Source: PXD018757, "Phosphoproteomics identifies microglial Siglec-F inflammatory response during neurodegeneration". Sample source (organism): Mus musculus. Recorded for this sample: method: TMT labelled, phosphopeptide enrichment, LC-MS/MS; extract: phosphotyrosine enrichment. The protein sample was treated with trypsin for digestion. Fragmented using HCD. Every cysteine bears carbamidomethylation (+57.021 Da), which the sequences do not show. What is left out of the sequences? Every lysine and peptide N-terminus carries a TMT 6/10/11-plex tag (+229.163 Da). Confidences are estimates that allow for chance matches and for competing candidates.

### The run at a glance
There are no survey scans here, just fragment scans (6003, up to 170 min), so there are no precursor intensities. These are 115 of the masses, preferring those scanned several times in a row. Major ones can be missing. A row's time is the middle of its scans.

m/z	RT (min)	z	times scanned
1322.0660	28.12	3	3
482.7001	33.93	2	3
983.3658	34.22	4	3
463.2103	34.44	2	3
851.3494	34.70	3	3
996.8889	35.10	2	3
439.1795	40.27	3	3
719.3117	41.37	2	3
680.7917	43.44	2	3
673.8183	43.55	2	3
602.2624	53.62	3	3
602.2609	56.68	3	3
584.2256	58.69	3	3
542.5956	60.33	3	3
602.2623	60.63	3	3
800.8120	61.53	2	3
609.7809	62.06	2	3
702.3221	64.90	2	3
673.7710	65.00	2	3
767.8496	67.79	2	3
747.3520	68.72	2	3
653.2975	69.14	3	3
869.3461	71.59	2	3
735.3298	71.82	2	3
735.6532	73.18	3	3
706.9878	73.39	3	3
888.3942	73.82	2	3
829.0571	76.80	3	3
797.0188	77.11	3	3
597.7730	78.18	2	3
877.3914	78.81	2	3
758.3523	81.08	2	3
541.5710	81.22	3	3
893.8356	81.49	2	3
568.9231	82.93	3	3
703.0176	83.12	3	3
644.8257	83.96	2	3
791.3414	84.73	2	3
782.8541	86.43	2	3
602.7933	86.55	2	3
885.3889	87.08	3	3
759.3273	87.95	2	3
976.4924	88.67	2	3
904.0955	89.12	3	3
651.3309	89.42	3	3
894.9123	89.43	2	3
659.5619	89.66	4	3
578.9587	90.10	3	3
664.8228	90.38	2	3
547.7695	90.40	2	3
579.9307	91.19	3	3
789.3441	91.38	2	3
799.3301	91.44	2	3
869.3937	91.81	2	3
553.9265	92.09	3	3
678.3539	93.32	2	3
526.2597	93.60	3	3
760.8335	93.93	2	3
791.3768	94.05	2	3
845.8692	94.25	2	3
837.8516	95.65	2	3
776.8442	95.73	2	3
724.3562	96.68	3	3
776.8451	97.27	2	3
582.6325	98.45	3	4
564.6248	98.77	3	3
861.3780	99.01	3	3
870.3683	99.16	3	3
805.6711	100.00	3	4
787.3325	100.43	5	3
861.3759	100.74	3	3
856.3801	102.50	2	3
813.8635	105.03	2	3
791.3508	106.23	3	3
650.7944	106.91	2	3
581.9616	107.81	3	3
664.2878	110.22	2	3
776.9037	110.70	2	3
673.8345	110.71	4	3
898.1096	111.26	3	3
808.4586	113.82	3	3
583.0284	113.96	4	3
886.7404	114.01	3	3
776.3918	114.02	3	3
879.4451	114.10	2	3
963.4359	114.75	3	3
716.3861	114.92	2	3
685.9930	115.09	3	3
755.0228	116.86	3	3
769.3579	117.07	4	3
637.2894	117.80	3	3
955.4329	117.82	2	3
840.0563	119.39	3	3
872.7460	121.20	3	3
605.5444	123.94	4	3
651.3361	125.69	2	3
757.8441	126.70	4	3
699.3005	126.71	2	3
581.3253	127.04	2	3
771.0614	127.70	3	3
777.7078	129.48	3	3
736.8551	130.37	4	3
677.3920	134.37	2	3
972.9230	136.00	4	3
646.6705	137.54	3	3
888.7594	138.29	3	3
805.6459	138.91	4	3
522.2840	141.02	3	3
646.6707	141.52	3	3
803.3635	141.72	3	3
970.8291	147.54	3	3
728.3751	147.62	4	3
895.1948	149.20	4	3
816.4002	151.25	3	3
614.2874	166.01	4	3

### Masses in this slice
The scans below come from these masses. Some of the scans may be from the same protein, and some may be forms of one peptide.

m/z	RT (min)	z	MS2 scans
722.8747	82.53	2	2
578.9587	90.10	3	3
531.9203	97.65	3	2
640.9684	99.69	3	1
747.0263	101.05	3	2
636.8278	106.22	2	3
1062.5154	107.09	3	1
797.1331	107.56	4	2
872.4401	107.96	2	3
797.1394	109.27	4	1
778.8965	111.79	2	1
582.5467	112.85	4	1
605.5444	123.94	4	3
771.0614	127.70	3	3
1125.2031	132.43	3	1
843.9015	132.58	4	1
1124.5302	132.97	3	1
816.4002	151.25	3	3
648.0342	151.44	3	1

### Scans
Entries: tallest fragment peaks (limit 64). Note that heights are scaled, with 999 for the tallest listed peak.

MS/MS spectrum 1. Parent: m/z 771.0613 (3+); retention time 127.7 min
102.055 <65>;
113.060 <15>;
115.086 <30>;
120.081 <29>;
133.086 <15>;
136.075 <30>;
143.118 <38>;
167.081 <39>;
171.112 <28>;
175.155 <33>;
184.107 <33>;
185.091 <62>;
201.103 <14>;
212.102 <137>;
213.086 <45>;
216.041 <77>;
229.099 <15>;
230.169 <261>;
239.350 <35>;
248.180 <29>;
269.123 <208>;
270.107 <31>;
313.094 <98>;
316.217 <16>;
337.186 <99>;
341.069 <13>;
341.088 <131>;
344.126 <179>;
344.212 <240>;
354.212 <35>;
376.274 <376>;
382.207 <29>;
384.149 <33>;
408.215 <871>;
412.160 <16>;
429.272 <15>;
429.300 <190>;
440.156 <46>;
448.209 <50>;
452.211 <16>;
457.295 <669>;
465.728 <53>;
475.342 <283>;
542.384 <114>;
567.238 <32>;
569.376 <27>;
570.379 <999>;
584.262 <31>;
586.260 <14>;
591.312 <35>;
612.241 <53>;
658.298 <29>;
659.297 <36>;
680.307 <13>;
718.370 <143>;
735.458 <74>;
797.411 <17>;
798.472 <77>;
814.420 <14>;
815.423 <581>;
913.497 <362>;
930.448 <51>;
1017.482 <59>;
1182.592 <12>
Interpreted peaks: 136.08 -> immonium Y, 143.12 -> int GL-CO, 171.11 -> int GL, 184.11 -> int PN-CO, 185.09 -> int DP-CO, 201.10 -> int PM-CO, 212.10 -> int PN, 213.09 -> int DP, 216.04 -> immonium Y(ph), 229.10 -> int PM, 230.17 -> cleaved tag, 269.12 -> int PNG, 313.09 -> int PY(+79.97)-CO, 316.22 -> a1, 341.09 -> int PY(+79.97), 344.13 -> int PMD, 344.21 -> b1, 376.27 -> y1, 382.21 -> int PNGL, 384.15 -> int DPNG, 408.22 -> y4++, 429.30 -> a2, 440.16 -> int PY(+79.97)V, 457.30 -> b2, 465.73 -> y5++, 475.34 -> y2, 542.38 -> a3, 570.38 -> b3, 584.26 -> int PNGLSD, 612.24 -> int PMDPNG, 718.37 -> y3, 797.41 -> y4-H2O, 798.47 -> b5, 815.42 -> y4, 913.50 -> b6, 930.45 -> y5, 1017.48 -> y6
Top candidate: NLIPMDPNGLSDPY(+79.97)VK (0.99)
From: Protein kinase C gamma type (Prkcg, P63318) (or a close relative)

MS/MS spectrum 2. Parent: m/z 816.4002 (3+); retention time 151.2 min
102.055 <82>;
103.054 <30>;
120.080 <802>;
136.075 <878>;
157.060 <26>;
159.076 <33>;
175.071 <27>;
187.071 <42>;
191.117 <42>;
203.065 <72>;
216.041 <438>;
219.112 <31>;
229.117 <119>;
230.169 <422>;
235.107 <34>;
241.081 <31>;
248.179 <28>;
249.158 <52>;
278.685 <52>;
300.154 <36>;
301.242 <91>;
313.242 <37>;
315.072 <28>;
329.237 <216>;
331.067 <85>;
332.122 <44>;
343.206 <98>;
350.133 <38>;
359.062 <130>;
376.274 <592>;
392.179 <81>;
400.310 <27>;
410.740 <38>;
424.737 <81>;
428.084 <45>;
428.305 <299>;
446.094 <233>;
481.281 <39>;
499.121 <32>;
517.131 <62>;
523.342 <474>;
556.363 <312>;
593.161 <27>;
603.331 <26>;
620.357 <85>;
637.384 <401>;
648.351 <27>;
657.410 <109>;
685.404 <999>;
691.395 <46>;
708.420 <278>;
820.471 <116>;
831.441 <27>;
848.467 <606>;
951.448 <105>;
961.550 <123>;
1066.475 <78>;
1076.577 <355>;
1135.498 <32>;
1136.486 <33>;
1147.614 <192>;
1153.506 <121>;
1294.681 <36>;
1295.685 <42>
Interpreted peaks: 102.06 -> immonium E, 120.08 -> immonium F, 136.08 -> immonium Y, 159.08 -> int DA-CO, 175.07 -> int SD-CO, 187.07 -> int DA, 191.12 -> int AF-CO, 203.07 -> int SD, 216.04 -> immonium Y(ph), 219.11 -> int AF, 229.12 -> int ID, 230.17 -> cleaved tag, 235.11 -> int FS, 300.15 -> int IDA, 301.24 -> a1, 315.07 -> int Y(+79.97)A, 329.24 -> b1, 331.07 -> int DY(+79.97)-CO, 332.12 -> int FSD-H2O, 350.13 -> int FSD, 359.06 -> int DY(+79.97), 376.27 -> y1, 392.18 -> int YID, 400.31 -> a2, 428.08 -> int SDY(+79.97)-H2O, 428.31 -> b2, 446.09 -> int SDY(+79.97), 517.13 -> int SDY(+79.97)A, 523.34 -> y2, 556.36 -> b3, 593.16 -> int FSDY(+79.97), 620.36 -> y3-NH3, 637.38 -> y3, 657.41 -> a4, 685.40 -> b4, 691.40 -> y4-NH3, 708.42 -> y4, 820.47 -> a5, 831.44 -> b5-NH3, 848.47 -> b5, 951.45 -> y5, 961.55 -> b6, 1066.48 -> y6, 1076.58 -> b7, 1135.50 -> y7-H2O, 1136.49 -> y7-NH3, 1147.61 -> b8, 1153.51 -> y7, 1294.68 -> b9, 1295.69 -> b9 iso1
Top candidate: VVQEYIDAFSDY(+79.97)ANFK (0.99)
From: Receptor-type tyrosine-protein phosphatase alpha (Ptpra, P18052)

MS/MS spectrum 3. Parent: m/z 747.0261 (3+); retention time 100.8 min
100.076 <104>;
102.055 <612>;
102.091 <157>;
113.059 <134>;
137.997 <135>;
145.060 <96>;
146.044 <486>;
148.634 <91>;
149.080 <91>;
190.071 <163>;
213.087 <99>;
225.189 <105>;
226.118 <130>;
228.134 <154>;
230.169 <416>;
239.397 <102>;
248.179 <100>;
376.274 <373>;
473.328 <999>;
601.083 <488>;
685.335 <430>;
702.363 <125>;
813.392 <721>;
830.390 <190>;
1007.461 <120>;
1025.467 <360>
Interpreted peaks: 102.06 -> immonium E, 213.09 -> int PD, 226.12 -> int QP, 228.13 -> int LN, 230.17 -> cleaved tag, 376.27 -> y1, 473.33 -> y2, 685.34 -> b3, 813.39 -> b4, 830.39 -> y4, 1007.46 -> b6-H2O, 1025.47 -> b6
Top candidate: YYEQPDN(+0.98)GVLNY(+79.97)PK (0.75)
From: Sodium/potassium-transporting ATPase subunit beta-2 (Atp1b2, P14231), if the peptide is right

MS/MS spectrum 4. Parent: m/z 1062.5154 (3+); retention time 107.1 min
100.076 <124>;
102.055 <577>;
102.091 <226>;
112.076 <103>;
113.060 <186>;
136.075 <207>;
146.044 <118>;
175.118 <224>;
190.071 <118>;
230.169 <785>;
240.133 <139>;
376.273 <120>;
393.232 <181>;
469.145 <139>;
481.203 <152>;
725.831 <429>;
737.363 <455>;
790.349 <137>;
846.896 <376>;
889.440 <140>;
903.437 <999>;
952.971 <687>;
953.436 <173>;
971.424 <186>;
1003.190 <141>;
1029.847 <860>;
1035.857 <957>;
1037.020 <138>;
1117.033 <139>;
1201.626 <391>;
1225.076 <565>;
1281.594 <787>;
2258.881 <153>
Interpreted peaks: 102.06 -> immonium E, 136.08 -> immonium Y, 175.12 -> y1, 230.17 -> cleaved tag, 240.13 -> int PAA, 393.23 -> b1, 469.15 -> int AGPY(+79.97), 725.83 -> b11++, 737.36 -> b5, 790.35 -> b12++, 846.90 -> b13++, 903.44 -> b14++, 952.97 -> b15++, 953.44 -> b7, 971.42 -> y8, 1029.85 -> prec-H3PO4+++, 1037.02 -> b17++, 1225.08 -> y22++, 1281.59 -> y12
Top candidate: YAASDSEPERDELLVPAAAGPY(+79.97)ATVQR (0.90)
From: Caskin-1 (Caskin1, Q6P9K8)

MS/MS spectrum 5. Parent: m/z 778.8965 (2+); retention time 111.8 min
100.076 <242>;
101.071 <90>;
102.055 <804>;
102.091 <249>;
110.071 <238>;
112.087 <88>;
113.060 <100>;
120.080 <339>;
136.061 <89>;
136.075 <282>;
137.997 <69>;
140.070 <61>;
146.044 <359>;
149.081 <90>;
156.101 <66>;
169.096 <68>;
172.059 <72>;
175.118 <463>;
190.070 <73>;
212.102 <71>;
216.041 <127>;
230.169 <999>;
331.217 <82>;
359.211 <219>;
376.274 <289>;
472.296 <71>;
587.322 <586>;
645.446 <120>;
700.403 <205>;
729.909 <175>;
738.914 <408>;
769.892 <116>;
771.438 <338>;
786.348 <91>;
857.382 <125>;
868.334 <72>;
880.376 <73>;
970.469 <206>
Interpreted peaks: 102.06 -> immonium E, 112.09 -> immonium R-NH3, 136.08 -> immonium Y, 175.12 -> y1, 216.04 -> immonium Y(ph), 230.17 -> cleaved tag, 331.22 -> a1, 359.21 -> b1, 472.30 -> b2, 587.32 -> b3, 700.40 -> b4, 729.91 -> prec-H3PO4++, 769.89 -> prec-H2O++, 771.44 -> b5, 786.35 -> y6, 857.38 -> y7, 970.47 -> y8
Top candidate: ELDLAPY(+79.97)GTLR (0.98)
From: Synaptotagmin-12 (Syt12, Q920N7)

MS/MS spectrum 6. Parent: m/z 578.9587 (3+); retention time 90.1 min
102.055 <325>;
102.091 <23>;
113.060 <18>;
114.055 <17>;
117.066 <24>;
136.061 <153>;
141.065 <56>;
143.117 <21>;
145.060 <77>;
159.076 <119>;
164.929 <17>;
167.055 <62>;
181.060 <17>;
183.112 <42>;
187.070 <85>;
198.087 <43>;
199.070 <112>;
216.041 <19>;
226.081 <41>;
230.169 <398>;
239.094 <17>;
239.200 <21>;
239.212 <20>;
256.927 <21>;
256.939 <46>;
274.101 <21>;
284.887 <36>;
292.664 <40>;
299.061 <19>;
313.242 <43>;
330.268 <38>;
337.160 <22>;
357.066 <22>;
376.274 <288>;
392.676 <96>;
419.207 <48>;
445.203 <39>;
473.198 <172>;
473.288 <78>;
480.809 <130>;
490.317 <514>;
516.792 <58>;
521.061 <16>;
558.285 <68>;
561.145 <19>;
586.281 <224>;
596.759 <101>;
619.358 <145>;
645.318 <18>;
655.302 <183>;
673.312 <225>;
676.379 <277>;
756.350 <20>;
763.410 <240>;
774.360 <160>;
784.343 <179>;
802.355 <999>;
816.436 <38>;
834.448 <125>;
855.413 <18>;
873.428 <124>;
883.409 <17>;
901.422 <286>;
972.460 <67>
Interpreted peaks: 102.06 -> immonium E, 117.07 -> int SG-CO, 141.07 -> int AS-H2O, 145.06 -> int SG, 159.08 -> int AS, 187.07 -> int GE, 216.04 -> immonium Y(ph), 230.17 -> cleaved tag, 274.10 -> int SGE, 376.27 -> y1, 445.20 -> a1, 473.20 -> b1, 473.29 -> y2-NH3, 490.32 -> y2, 558.29 -> a2, 586.28 -> b2, 619.36 -> y3, 645.32 -> a3, 655.30 -> b3-H2O, 673.31 -> b3, 676.38 -> y4, 763.41 -> y5, 774.36 -> a4, 784.34 -> b4-H2O, 802.36 -> b4, 816.44 -> y6-H2O, 834.45 -> y6, 873.43 -> a5, 883.41 -> b5-H2O, 901.42 -> b5, 972.46 -> b6
Top candidate: Y(+79.97)LSEVASGENK (0.99)
From: 14-3-3 protein beta/alpha (Ywhab, Q9CQV8)

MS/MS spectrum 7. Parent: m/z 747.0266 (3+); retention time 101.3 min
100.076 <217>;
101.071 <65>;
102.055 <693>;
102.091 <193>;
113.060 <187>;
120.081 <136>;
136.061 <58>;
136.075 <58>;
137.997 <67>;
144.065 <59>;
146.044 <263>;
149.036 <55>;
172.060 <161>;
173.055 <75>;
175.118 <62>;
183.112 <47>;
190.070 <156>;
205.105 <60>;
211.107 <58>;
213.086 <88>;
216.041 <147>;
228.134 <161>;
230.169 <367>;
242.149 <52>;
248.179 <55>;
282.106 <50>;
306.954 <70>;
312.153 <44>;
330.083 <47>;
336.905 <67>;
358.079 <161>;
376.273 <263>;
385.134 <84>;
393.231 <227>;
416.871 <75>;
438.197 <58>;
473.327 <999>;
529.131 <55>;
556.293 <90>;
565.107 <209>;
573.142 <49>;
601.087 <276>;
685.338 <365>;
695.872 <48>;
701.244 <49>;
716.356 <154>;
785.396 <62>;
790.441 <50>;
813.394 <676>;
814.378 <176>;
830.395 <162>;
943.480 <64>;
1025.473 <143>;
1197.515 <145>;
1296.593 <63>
Interpreted peaks: 101.07 -> immonium Q, 102.06 -> immonium E, 136.08 -> immonium Y, 216.04 -> immonium Y(ph), 230.17 -> cleaved tag, 376.27 -> y1, 385.13 -> int PDN(+0.98)G, 393.23 -> b1, 473.33 -> y2, 556.29 -> b2, 685.34 -> b3, 716.36 -> y3, 785.40 -> a4, 813.39 -> b4, 830.40 -> y4, 943.48 -> y5, 1025.47 -> b6, 1197.52 -> b8, 1296.59 -> b9
Top candidate: YYEQPDN(+0.98)GVLNY(+79.97)PK (0.90)
From: Sodium/potassium-transporting ATPase subunit beta-2 (Atp1b2, P14231)

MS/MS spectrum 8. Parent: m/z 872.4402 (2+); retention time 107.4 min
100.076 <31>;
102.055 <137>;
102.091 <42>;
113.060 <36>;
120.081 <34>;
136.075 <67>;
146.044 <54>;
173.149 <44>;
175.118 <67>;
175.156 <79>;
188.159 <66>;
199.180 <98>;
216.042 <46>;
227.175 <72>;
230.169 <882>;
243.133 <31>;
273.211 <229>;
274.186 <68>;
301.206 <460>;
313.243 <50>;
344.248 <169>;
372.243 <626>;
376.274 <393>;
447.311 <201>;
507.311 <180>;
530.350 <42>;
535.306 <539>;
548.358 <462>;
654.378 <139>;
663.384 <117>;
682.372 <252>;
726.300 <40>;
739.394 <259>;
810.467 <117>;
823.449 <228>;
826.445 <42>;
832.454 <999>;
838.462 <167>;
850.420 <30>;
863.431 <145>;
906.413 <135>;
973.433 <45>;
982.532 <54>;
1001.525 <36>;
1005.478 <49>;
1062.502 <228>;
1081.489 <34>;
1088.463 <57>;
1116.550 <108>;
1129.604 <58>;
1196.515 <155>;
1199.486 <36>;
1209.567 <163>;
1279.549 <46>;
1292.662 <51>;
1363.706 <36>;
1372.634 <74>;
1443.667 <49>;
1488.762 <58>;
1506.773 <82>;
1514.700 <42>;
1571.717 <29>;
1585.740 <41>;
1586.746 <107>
Interpreted peaks: 120.08 -> immonium F, 136.08 -> immonium Y, 216.04 -> immonium Y(ph), 230.17 -> cleaved tag, 273.21 -> a1, 301.21 -> b1, 344.25 -> a2, 372.24 -> b2, 376.27 -> y1, 447.31 -> y2, 507.31 -> a3, 530.35 -> y3-H2O, 535.31 -> b3, 548.36 -> y3, 654.38 -> a4, 663.38 -> y4, 682.37 -> b4, 739.39 -> b5, 810.47 -> a6, 823.45 -> prec-H3PO4++, 838.46 -> b6, 863.43 -> prec-H2O++, 906.41 -> y5, 1005.48 -> y6, 1062.50 -> y7, 1081.49 -> b7, 1196.52 -> b8, 1209.57 -> y8, 1279.55 -> b9-H2O, 1372.63 -> y9, 1443.67 -> y10
Top candidate: AAYFGVY(+79.97)DTAK (0.99)
From: ADP/ATP translocase 1 (Slc25a4, P48962)

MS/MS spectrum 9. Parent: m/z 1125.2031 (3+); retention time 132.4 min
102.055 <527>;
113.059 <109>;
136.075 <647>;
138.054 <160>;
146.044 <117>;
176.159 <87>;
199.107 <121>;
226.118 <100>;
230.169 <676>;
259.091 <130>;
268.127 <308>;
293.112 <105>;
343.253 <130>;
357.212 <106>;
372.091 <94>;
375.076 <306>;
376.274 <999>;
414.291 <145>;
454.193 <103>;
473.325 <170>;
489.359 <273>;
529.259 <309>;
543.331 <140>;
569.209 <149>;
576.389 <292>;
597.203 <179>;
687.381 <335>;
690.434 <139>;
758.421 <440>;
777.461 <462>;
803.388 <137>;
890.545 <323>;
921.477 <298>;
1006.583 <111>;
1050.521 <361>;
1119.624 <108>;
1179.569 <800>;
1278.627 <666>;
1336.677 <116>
Interpreted peaks: 102.06 -> immonium E, 136.08 -> immonium Y, 199.11 -> int PT, 230.17 -> cleaved tag, 259.09 -> int EE, 293.11 -> int YE, 343.25 -> b1, 375.08 -> int MY(+79.97), 376.27 -> y1, 414.29 -> b2, 489.36 -> y2, 543.33 -> b3, 576.39 -> y3, 687.38 -> b5, 690.43 -> y4, 758.42 -> b6, 777.46 -> y5, 890.55 -> y6, 921.48 -> b7, 1050.52 -> b8, 1119.62 -> y8, 1179.57 -> b9, 1278.63 -> b10
Top candidate: LAEGSAYEEVPTSVMY(+79.97)SENDISNSIK selected as M+2 (0.50); LAEGSAYEEVPTSVMYS(+79.97)ENDISNSIK selected as M+2 (0.25); LAEGSAYEEVPTS(+79.97)VMYSENDISNSIK selected as M+2 (0.15); LAEGSAYEEVPT(+79.97)SVMYSENDISNSIK selected as M+2 (0.10)
The fragments leave the site open.
From: 1-phosphatidylinositol 4,5-bisphosphate phosphodiesterase gamma-1 (Plcg1, Q62077)

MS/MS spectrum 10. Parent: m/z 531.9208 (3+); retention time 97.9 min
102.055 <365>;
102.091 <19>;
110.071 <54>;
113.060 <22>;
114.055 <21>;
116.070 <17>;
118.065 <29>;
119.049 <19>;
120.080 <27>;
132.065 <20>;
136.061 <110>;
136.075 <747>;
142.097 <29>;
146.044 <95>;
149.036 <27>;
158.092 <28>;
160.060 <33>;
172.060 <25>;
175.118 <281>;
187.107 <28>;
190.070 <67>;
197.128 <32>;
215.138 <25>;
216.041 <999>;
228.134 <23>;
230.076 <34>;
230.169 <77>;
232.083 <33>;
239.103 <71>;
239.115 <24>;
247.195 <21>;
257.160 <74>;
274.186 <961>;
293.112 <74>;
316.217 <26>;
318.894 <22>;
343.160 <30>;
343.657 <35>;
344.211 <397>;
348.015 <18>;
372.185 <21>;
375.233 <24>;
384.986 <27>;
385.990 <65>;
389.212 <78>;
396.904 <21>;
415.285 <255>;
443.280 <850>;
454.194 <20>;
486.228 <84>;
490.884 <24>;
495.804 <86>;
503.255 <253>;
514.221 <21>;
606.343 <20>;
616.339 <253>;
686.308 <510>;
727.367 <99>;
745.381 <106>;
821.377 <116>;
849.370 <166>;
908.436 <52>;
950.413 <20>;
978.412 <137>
Interpreted peaks: 102.06 -> immonium E, 136.08 -> immonium Y, 158.09 -> y1-NH3, 175.12 -> y1, 216.04 -> immonium Y(ph), 228.13 -> int LN, 230.08 -> int ND, 230.17 -> cleaved tag, 257.16 -> y2-NH3, 274.19 -> y2, 293.11 -> int YE, 316.22 -> a1, 343.16 -> int LND, 344.21 -> b1, 372.19 -> y3-NH3, 389.21 -> y3, 415.29 -> a2, 443.28 -> b2, 486.23 -> y4-NH3, 503.26 -> y4, 616.34 -> y5, 686.31 -> b3, 727.37 -> y6-H2O, 745.38 -> y6, 821.38 -> a4, 849.37 -> b4, 908.44 -> y7, 950.41 -> a5, 978.41 -> b5
Top candidate: NVY(+79.97)YELNDVR (0.99)
From: Sickle tail protein (Skt, A2AQ25)

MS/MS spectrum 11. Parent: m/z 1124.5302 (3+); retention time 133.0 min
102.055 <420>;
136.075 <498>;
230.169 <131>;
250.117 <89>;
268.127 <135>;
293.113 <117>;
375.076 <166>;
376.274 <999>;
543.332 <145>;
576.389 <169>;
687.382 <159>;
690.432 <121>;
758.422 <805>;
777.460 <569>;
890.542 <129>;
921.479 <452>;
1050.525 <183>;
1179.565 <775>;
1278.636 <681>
Interpreted peaks: 102.06 -> immonium E, 136.08 -> immonium Y, 230.17 -> cleaved tag, 293.11 -> int YE, 375.08 -> int MY(+79.97), 376.27 -> y1, 543.33 -> b3, 576.39 -> y3, 687.38 -> b5, 690.43 -> y4, 758.42 -> b6, 777.46 -> y5, 890.54 -> y6, 921.48 -> b7, 1050.53 -> b8, 1179.57 -> b9, 1278.64 -> b10
Top candidate: LAEGSAYEEVPTSVMY(+79.97)SENDISNSIK (0.55); LAEGSAYEEVPTSVMYS(+79.97)ENDISNSIK (0.15); LAEGSAYEEVPTS(+79.97)VMYSENDISNSIK (0.10); LAEGSAYEEVPT(+79.97)SVMYSENDISNSIK (0.05)
The fragments leave the site open.
From: 1-phosphatidylinositol 4,5-bisphosphate phosphodiesterase gamma-1 (Plcg1, Q62077)

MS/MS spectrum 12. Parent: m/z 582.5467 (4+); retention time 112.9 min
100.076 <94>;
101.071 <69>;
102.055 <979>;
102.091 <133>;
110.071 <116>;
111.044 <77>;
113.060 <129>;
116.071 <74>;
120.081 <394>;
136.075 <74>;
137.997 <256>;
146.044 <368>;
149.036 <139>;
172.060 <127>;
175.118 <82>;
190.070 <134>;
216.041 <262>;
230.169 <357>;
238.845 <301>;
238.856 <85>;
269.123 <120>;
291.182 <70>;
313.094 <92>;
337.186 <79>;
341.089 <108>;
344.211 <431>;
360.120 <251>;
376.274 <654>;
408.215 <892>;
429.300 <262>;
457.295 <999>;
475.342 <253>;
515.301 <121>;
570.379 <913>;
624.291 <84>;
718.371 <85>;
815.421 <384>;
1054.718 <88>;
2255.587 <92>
Compared with scan 1, this peptide measures about 16.00 Da heavier. The peaks in common include that scan's b1, b2, b3, y1, y2, y3, y4 and y4++.
Interpreted peaks: 136.08 -> immonium Y, 216.04 -> immonium Y(ph), 230.17 -> cleaved tag, 269.12 -> int PNG, 313.09 -> int PY(+79.97)-CO, 341.09 -> int PY(+79.97), 344.21 -> b1, 360.12 -> int PM(+15.99)D, 376.27 -> y1, 408.22 -> y4++, 429.30 -> a2, 457.30 -> b2, 475.34 -> y2, 570.38 -> b3, 718.37 -> y3, 815.42 -> y4
Top candidate: NLIPM(+15.99)DPNGLSDPY(+79.97)VK (0.90)
From: Protein kinase C gamma type (Prkcg, P63318) (or a close relative)

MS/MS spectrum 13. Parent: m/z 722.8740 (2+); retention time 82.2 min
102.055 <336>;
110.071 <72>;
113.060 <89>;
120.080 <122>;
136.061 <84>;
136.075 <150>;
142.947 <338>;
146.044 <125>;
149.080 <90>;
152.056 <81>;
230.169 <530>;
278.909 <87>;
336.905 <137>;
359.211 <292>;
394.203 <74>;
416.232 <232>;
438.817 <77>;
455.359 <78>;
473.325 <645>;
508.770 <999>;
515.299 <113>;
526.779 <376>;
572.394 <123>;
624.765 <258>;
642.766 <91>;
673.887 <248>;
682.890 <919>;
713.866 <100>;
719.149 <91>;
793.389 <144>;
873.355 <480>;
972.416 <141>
Interpreted peaks: 102.06 -> immonium E, 136.08 -> immonium Y, 230.17 -> cleaved tag, 359.21 -> b1, 416.23 -> b2, 473.33 -> y2, 515.30 -> b3, 572.39 -> y3, 673.89 -> prec-H3PO4++, 713.87 -> prec-H2O++, 873.36 -> b5, 972.42 -> b6
Top candidate: EGVY(+79.97)DVPK (0.99)
From: Disabled homolog 1 (Dab1, P97318)

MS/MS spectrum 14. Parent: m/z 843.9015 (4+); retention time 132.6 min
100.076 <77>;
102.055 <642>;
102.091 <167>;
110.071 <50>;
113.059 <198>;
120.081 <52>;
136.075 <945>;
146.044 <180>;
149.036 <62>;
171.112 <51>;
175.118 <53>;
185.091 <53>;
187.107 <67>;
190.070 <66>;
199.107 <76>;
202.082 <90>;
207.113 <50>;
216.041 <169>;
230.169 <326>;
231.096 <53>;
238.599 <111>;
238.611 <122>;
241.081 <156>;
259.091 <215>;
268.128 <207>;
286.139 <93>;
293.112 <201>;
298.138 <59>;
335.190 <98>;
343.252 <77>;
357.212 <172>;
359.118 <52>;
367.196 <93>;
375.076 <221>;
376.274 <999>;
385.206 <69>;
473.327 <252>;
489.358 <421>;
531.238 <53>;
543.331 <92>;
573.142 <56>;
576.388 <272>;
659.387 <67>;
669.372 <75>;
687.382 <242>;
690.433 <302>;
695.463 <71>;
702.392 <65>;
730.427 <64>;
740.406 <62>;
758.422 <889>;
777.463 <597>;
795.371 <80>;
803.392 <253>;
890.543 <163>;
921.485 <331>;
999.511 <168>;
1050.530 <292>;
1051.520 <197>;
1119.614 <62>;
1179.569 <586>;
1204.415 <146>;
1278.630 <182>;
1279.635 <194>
Interpreted peaks: 102.06 -> immonium E, 136.08 -> immonium Y, 171.11 -> int PT-CO, 187.11 -> int SV, 199.11 -> int PT, 202.08 -> int SN, 216.04 -> immonium Y(ph), 230.17 -> cleaved tag, 231.10 -> int EE-CO, 241.08 -> int EE-H2O, 259.09 -> int EE, 268.13 -> int PTS-H2O, 286.14 -> int PTS, 293.11 -> int YE, 343.25 -> b1, 359.12 -> int END, 375.08 -> int MY(+79.97), 376.27 -> y1, 385.21 -> int VPTS, 489.36 -> y2, 543.33 -> b3, 576.39 -> y3, 659.39 -> a5, 669.37 -> b5-H2O, 687.38 -> b5, 690.43 -> y4, 730.43 -> a6, 740.41 -> b6-H2O, 758.42 -> b6, 777.46 -> y5, 890.54 -> y6, 921.49 -> b7, 1050.53 -> b8, 1119.61 -> y8, 1179.57 -> b9, 1278.63 -> b10, 1279.64 -> b10 iso1
Top candidate: LAEGSAYEEVPTSVMY(+79.97)SENDISNSIK selected as M+1 (0.50); LAEGSAYEEVPTS(+79.97)VMYSENDISNSIK selected as M+1 (0.15); LAEGSAYEEVPT(+79.97)SVMYSENDISNSIK selected as M+1 (0.15); LAEGSAYEEVPTSVMYS(+79.97)ENDISNSIK selected as M+1 (0.15)
The fragments leave the site open.
From: 1-phosphatidylinositol 4,5-bisphosphate phosphodiesterase gamma-1 (Plcg1, Q62077)

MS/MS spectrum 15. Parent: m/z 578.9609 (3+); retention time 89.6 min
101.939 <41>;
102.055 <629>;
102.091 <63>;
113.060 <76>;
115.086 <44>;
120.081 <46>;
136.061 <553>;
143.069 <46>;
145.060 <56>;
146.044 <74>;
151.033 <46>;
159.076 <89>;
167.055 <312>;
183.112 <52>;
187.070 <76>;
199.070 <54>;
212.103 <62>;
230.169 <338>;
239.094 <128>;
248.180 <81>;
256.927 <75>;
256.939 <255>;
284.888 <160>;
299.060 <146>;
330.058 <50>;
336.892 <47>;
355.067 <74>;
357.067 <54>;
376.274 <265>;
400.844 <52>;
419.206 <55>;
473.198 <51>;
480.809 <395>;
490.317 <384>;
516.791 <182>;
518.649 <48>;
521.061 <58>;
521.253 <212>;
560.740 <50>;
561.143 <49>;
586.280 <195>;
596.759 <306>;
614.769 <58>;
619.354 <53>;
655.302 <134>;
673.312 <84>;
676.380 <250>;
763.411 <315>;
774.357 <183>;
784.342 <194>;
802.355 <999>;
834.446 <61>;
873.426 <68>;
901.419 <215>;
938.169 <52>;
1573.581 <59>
Same precursor as scan 6. Recurring here: that scan's b4, b5, y1, y2, y3, y4, y5 and y6.
Interpreted peaks: 102.06 -> immonium E, 230.17 -> cleaved tag, 376.27 -> y1, 473.20 -> b1, 490.32 -> y2, 586.28 -> b2, 619.35 -> y3, 655.30 -> b3-H2O, 673.31 -> b3, 676.38 -> y4, 763.41 -> y5, 774.36 -> a4, 784.34 -> b4-H2O, 802.36 -> b4, 834.45 -> y6, 873.43 -> a5, 901.42 -> b5
Top candidate: Y(+79.97)LSEVASGENK (0.99)
From: 14-3-3 protein beta/alpha (Ywhab, Q9CQV8)

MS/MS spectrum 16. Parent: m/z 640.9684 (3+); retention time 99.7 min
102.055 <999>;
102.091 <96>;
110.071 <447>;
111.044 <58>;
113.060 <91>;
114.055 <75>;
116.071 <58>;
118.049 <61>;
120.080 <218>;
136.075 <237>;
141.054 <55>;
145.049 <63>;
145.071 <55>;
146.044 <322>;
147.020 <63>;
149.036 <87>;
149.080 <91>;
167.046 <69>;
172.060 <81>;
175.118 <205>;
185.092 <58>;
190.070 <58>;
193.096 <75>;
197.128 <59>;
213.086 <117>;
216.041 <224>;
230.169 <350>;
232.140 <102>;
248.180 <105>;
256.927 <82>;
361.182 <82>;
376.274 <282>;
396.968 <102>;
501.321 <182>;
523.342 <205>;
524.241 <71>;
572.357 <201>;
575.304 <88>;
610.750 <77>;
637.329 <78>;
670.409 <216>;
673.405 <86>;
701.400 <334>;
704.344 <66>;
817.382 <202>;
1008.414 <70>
Interpreted peaks: 102.06 -> immonium E, 136.08 -> immonium Y, 175.12 -> y1, 216.04 -> immonium Y(ph), 230.17 -> cleaved tag, 232.14 -> y2, 361.18 -> y3, 501.32 -> b3, 524.24 -> y4, 572.36 -> b4, 610.75 -> y10++, 637.33 -> y5, 673.41 -> a5, 701.40 -> b5, 1008.41 -> y8
Top candidate: IGTAEPDY(+79.97)GALYEGR (0.99)
From: 1-phosphatidylinositol 4,5-bisphosphate phosphodiesterase gamma-1 (Plcg1, Q62077)

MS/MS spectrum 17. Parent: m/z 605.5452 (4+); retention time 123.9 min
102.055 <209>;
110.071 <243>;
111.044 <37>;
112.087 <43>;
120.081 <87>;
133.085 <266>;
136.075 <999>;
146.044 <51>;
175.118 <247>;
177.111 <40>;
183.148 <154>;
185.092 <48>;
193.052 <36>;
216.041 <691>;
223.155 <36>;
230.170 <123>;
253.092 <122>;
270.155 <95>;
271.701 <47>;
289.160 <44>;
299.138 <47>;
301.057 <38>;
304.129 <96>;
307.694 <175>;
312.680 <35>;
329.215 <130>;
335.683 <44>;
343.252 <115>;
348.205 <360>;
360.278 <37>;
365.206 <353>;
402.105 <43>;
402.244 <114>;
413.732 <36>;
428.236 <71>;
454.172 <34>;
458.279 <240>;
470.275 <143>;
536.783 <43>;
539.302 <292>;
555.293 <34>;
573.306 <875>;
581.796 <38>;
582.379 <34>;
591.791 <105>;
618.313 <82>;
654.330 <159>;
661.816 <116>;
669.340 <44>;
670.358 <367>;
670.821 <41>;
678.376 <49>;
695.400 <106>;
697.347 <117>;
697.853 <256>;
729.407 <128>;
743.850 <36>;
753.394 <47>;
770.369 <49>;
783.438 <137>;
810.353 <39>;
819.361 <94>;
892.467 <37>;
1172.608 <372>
Interpreted peaks: 110.07 -> immonium H, 112.09 -> immonium R-NH3, 136.08 -> immonium Y, 175.12 -> y1, 216.04 -> immonium Y(ph), 230.17 -> cleaved tag, 253.09 -> int DH, 301.06 -> int Y(+79.97)G, 343.25 -> b1, 348.21 -> y5++, 402.11 -> int Y(+79.97)GT, 428.24 -> y3-NH3, 454.17 -> int PIY(+79.97), 458.28 -> b2, 536.78 -> y8++, 555.29 -> b3-H2O, 573.31 -> b3, 618.31 -> y9++, 670.36 -> b4, 678.38 -> y5-NH3, 695.40 -> y5, 697.35 -> y11++, 783.44 -> b5, 810.35 -> y12-NH3++, 892.47 -> y7-NH3
Top candidate: IDDPIY(+79.97)GTYYVDHINRR (0.95)
From: Membrane-associated guanylate kinase, WW and PDZ domain-containing protein 2 (Magi2, Q9WVQ1)

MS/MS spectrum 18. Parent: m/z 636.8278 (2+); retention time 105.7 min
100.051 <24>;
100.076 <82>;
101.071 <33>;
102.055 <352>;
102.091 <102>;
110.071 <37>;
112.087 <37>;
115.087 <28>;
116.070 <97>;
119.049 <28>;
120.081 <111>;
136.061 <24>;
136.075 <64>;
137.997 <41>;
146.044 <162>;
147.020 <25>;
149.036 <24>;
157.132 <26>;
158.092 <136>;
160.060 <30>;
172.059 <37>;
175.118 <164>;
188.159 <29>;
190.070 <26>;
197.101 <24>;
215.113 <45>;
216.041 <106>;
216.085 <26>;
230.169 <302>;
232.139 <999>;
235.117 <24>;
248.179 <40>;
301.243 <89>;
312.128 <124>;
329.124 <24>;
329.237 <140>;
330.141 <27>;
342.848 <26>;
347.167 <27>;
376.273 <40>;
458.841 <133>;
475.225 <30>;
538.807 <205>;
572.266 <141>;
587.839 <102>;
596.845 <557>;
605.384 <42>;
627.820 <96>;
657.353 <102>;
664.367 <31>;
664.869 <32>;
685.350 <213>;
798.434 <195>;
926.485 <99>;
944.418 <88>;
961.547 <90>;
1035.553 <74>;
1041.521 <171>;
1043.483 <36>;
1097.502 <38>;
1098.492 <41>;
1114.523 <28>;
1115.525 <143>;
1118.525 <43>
Interpreted peaks: 101.07 -> immonium Q, 112.09 -> immonium R-NH3, 136.08 -> immonium Y, 158.09 -> y1-NH3, 175.12 -> y1, 215.11 -> y2-NH3, 216.04 -> immonium Y(ph), 230.17 -> cleaved tag, 232.14 -> y2, 301.24 -> a1, 329.24 -> b1, 330.14 -> y3-NH3, 347.17 -> y3, 475.23 -> y4, 572.27 -> b2, 587.84 -> prec-H3PO4++, 627.82 -> prec-H2O++, 657.35 -> a3, 685.35 -> b3, 798.43 -> b4, 926.49 -> b5, 944.42 -> y7, 1041.52 -> b6
Top candidate: VY(+79.97)LLQDGR (0.99)
From: Synaptotagmin-12 (Syt12, Q920N7)

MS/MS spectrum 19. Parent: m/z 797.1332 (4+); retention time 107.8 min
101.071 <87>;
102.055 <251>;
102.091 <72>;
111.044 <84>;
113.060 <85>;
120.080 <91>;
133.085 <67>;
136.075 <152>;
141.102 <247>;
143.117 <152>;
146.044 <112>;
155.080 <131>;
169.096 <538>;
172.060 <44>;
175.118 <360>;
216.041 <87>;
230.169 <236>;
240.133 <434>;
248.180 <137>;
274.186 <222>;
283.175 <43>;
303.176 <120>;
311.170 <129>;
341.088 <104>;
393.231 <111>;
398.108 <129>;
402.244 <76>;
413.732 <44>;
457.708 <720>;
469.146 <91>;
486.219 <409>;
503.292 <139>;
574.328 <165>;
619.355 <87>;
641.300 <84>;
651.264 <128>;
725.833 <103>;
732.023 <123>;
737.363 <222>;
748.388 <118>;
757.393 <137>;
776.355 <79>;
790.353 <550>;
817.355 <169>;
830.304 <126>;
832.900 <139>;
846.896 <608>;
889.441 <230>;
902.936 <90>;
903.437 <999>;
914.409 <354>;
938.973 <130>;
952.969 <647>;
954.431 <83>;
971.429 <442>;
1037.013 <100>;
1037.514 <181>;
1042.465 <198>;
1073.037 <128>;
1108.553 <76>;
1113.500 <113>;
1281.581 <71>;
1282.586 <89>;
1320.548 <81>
The same neutral mass as scan 4, at another charge. The peaks in common include that scan's b12++, b13++, b14++, b15++, b17++, y1, y8 and y12.
Interpreted peaks: 101.07 -> immonium Q, 102.06 -> immonium E, 136.08 -> immonium Y, 141.10 -> int PA-CO, 155.08 -> int GP, 169.10 -> int PA, 175.12 -> y1, 216.04 -> immonium Y(ph), 230.17 -> cleaved tag, 240.13 -> int PAA, 303.18 -> y2, 311.17 -> int PAAA, 341.09 -> int PY(+79.97), 393.23 -> b1, 398.11 -> int GPY(+79.97), 402.24 -> y3, 457.71 -> y7++, 469.15 -> int AGPY(+79.97), 486.22 -> y8++, 503.29 -> y4, 574.33 -> y5, 641.30 -> y12++, 725.83 -> b11++, 737.36 -> b5, 790.35 -> b12++, 817.36 -> y6, 846.90 -> b13++, 903.44 -> b14++, 914.41 -> y7, 952.97 -> b15++, 971.43 -> y8, 1037.01 -> b17++, 1037.51 -> b17++ iso1, 1042.47 -> y9, 1113.50 -> y10, 1281.58 -> y12, 1282.59 -> y12 iso1
Top candidate: YAASDSEPERDELLVPAAAGPY(+79.97)ATVQR (0.99)
From: Caskin-1 (Caskin1, Q6P9K8)

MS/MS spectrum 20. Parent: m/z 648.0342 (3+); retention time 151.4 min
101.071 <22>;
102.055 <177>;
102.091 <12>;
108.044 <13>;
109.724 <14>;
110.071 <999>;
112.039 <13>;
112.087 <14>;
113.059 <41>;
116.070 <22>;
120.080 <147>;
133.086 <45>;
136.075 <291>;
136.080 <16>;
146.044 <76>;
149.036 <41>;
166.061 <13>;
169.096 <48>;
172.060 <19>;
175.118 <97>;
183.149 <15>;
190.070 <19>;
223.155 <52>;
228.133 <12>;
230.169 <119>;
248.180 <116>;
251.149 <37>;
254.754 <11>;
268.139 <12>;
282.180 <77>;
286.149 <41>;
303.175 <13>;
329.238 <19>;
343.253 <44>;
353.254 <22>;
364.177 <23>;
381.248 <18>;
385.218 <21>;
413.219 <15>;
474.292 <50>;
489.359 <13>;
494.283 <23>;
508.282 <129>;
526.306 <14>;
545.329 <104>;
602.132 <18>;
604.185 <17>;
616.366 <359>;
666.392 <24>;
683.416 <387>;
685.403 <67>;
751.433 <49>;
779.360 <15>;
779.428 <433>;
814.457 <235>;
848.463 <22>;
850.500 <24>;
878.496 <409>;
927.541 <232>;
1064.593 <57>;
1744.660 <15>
Interpreted peaks: 101.07 -> immonium Q, 110.07 -> immonium H, 112.09 -> immonium R-NH3, 136.08 -> immonium Y, 169.10 -> int PA, 175.12 -> y1, 223.16 -> int HL-CO, 228.13 -> int VQ, 230.17 -> cleaved tag, 251.15 -> int HL, 282.18 -> int PAL, 286.15 -> y2-NH3, 303.18 -> y2, 343.25 -> b1, 381.25 -> int PALV, 385.22 -> y3-NH3, 413.22 -> int LMPA, 474.29 -> b2, 508.28 -> b7++, 545.33 -> b3, 616.37 -> b4, 666.39 -> y6-NH3, 683.42 -> y6, 751.43 -> a5, 779.43 -> b5, 814.46 -> y7, 850.50 -> a6, 878.50 -> b6, 927.54 -> y8, 1064.59 -> y9
Top candidate: LMAAYVHLMPALVQR (0.99)
From: Mitochondrial import inner membrane translocase subunit Tim10 B (Timm10b, Q9WV96)

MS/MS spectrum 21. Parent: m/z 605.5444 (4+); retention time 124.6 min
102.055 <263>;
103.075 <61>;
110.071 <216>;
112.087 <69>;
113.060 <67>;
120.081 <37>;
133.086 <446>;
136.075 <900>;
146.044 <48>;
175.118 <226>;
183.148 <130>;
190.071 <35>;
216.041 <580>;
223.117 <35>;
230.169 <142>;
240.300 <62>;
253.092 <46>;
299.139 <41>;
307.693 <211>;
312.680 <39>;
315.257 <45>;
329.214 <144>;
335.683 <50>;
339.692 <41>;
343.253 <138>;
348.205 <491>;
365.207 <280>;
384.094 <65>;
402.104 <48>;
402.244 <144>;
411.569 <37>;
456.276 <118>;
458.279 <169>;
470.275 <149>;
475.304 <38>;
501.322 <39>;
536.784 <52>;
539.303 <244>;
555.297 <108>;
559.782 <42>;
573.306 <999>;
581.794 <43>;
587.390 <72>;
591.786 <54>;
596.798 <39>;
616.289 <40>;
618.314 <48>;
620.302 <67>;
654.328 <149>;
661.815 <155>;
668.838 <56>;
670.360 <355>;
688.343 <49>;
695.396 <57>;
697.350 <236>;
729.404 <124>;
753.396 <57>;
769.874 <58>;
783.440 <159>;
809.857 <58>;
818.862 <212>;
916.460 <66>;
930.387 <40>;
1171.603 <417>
Same precursor as scan 17. Recurring here: scan 17's b4, b5, y1, y5, y5++, y8++, y9++ and y11++.
Interpreted peaks: 110.07 -> immonium H, 112.09 -> immonium R-NH3, 136.08 -> immonium Y, 175.12 -> y1, 216.04 -> immonium Y(ph), 230.17 -> cleaved tag, 253.09 -> int DH, 315.26 -> a1, 339.69 -> y5-NH3++, 343.25 -> b1, 348.21 -> y5++, 384.09 -> int Y(+79.97)GT-H2O, 402.10 -> int Y(+79.97)GT, 458.28 -> b2, 536.78 -> y8++, 555.30 -> b3-H2O, 573.31 -> b3, 616.29 -> y14+++, 618.31 -> y9++, 668.84 -> y10++, 670.36 -> b4, 688.34 -> y11-H2O++, 695.40 -> y5, 697.35 -> y11++, 783.44 -> b5, 809.86 -> y12-H2O++, 818.86 -> y12++
Top candidate: IDDPIY(+79.97)GTYYVDHINRR (0.85); IDDPIYGT(+79.97)YYVDHINRR (0.10)
The fragments leave the site open.
From: Membrane-associated guanylate kinase, WW and PDZ domain-containing protein 2 (Magi2, Q9WVQ1)

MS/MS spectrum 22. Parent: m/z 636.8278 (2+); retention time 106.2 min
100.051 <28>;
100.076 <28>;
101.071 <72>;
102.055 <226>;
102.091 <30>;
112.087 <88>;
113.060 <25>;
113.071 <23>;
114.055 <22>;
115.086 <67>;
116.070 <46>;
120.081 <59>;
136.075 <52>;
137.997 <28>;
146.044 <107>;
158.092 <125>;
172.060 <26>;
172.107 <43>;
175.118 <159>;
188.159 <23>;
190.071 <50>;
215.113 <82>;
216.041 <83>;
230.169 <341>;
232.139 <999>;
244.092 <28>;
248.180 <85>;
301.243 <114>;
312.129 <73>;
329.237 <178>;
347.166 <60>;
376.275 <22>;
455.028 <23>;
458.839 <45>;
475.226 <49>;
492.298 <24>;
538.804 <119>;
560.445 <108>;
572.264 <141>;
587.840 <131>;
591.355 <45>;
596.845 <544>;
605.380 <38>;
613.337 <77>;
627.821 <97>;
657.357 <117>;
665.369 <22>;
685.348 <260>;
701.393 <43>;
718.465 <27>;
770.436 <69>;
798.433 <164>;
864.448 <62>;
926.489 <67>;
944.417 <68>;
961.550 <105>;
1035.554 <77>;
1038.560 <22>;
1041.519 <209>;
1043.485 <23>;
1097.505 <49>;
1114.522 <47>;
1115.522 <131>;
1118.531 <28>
The same precursor as scan 18. The peaks in common include scan 18's b4, b5, b6, y1, y2, y3, y4 and y7.
Interpreted peaks: 101.07 -> immonium Q, 112.09 -> immonium R-NH3, 136.08 -> immonium Y, 158.09 -> y1-NH3, 175.12 -> y1, 215.11 -> y2-NH3, 216.04 -> immonium Y(ph), 230.17 -> cleaved tag, 232.14 -> y2, 244.09 -> int QD, 301.24 -> a1, 329.24 -> b1, 347.17 -> y3, 475.23 -> y4, 572.26 -> b2, 587.84 -> prec-H3PO4++, 627.82 -> prec-H2O++, 657.36 -> a3, 685.35 -> b3, 701.39 -> y6, 770.44 -> a4, 798.43 -> b4, 926.49 -> b5, 944.42 -> y7, 1041.52 -> b6
Top candidate: VY(+79.97)LLQDGR (0.99)
From: Synaptotagmin-12 (Syt12, Q920N7)

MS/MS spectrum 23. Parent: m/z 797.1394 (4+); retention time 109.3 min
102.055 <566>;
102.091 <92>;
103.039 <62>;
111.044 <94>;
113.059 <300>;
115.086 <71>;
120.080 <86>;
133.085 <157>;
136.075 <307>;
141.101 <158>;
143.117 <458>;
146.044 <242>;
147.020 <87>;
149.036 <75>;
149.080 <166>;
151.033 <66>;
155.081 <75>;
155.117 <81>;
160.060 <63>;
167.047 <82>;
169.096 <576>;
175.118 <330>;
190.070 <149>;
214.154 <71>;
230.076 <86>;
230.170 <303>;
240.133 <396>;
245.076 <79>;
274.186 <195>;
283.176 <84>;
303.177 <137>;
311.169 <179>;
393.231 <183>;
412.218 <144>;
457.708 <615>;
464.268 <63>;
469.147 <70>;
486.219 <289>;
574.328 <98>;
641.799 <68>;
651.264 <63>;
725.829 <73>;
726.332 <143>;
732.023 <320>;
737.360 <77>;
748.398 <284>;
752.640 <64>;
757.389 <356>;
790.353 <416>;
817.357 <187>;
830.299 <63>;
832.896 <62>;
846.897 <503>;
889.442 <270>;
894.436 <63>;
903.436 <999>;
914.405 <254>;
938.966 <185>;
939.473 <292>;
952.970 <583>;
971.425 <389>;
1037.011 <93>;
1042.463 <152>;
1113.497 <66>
Same neutral mass as scan 4, in a different charge state, but 2 min later. Recurring here: that scan's b11++, b12++, b13++, b14++, b15++, b17++, y1 and y8.
Interpreted peaks: 102.06 -> immonium E, 136.08 -> immonium Y, 141.10 -> int PA-CO, 155.08 -> int GP, 169.10 -> int PA, 175.12 -> y1, 230.17 -> cleaved tag, 240.13 -> int PAA, 245.08 -> int DE, 303.18 -> y2, 311.17 -> int PAAA, 393.23 -> b1, 457.71 -> y7++, 464.27 -> b2, 469.15 -> int AGPY(+79.97), 486.22 -> y8++, 574.33 -> y5, 725.83 -> b11++, 737.36 -> b5, 790.35 -> b12++, 817.36 -> y6, 846.90 -> b13++, 894.44 -> b14-H2O++, 903.44 -> b14++, 914.41 -> y7, 952.97 -> b15++, 971.43 -> y8, 1037.01 -> b17++, 1042.46 -> y9, 1113.50 -> y10
Top candidate: YAASDSEPERDELLVPAAAGPY(+79.97)ATVQR (0.99)
From: Caskin-1 (Caskin1, Q6P9K8)

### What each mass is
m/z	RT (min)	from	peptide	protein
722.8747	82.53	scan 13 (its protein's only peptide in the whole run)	EGVY(+79.97)DVPK	Dab1 (rests on one peptide)
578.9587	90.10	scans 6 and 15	Y(+79.97)LSEVASGENK	Ywhab
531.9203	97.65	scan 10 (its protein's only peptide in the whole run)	NVY(+79.97)YELNDVR	Skt (rests on one peptide)
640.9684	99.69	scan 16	IGTAEPDY(+79.97)GALYEGR	Plcg1
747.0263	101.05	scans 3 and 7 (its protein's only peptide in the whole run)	YYEQPDN(+0.98)GVLNY(+79.97)PK	Atp1b2 (rests on one peptide)
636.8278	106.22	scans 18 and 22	VY(+79.97)LLQDGR	Syt12
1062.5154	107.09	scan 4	YAASDSEPERDELLVPAAAGPY(+79.97)ATVQR	Caskin1
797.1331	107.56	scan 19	YAASDSEPERDELLVPAAAGPY(+79.97)ATVQR	Caskin1
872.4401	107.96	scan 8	AAYFGVY(+79.97)DTAK	Slc25a4
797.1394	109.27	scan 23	YAASDSEPERDELLVPAAAGPY(+79.97)ATVQR	Caskin1
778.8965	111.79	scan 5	ELDLAPY(+79.97)GTLR	Syt12
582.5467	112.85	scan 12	NLIPM(+15.99)DPNGLSDPY(+79.97)VK	Prkcg (or a close relative)
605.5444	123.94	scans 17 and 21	IDDPIY(+79.97)GTYYVDHINRR	Magi2
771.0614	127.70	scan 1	NLIPMDPNGLSDPY(+79.97)VK	Prkcg (or a close relative)
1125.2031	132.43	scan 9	LAEGSAYEEVPTSVMY(+79.97)SENDISNSIK selected as M+2 (site uncertain)	Plcg1
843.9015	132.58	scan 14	LAEGSAYEEVPTSVMY(+79.97)SENDISNSIK selected as M+1 (site uncertain)	Plcg1
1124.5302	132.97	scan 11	LAEGSAYEEVPTSVMY(+79.97)SENDISNSIK (site uncertain)	Plcg1
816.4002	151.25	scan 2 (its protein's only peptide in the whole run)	VVQEYIDAFSDY(+79.97)ANFK	Ptpra (rests on one peptide)
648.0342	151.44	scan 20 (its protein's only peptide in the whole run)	LMAAYVHLMPALVQR	Timm10b (rests on one peptide)

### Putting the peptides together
- Scans 5, 18 and 22: 2 peptides of Synaptotagmin-12 (Syt12, Q920N7). These scans cover residues 119-129 and 325-332 of its 421 residues.
- Scans 9, 11, 14 and 16: 2 peptides of 1-phosphatidylinositol 4,5-bisphosphate phosphodiesterase gamma-1 (Plcg1, Q62077). These scans cover residues 466-491 and 764-778 of its 1302 residues.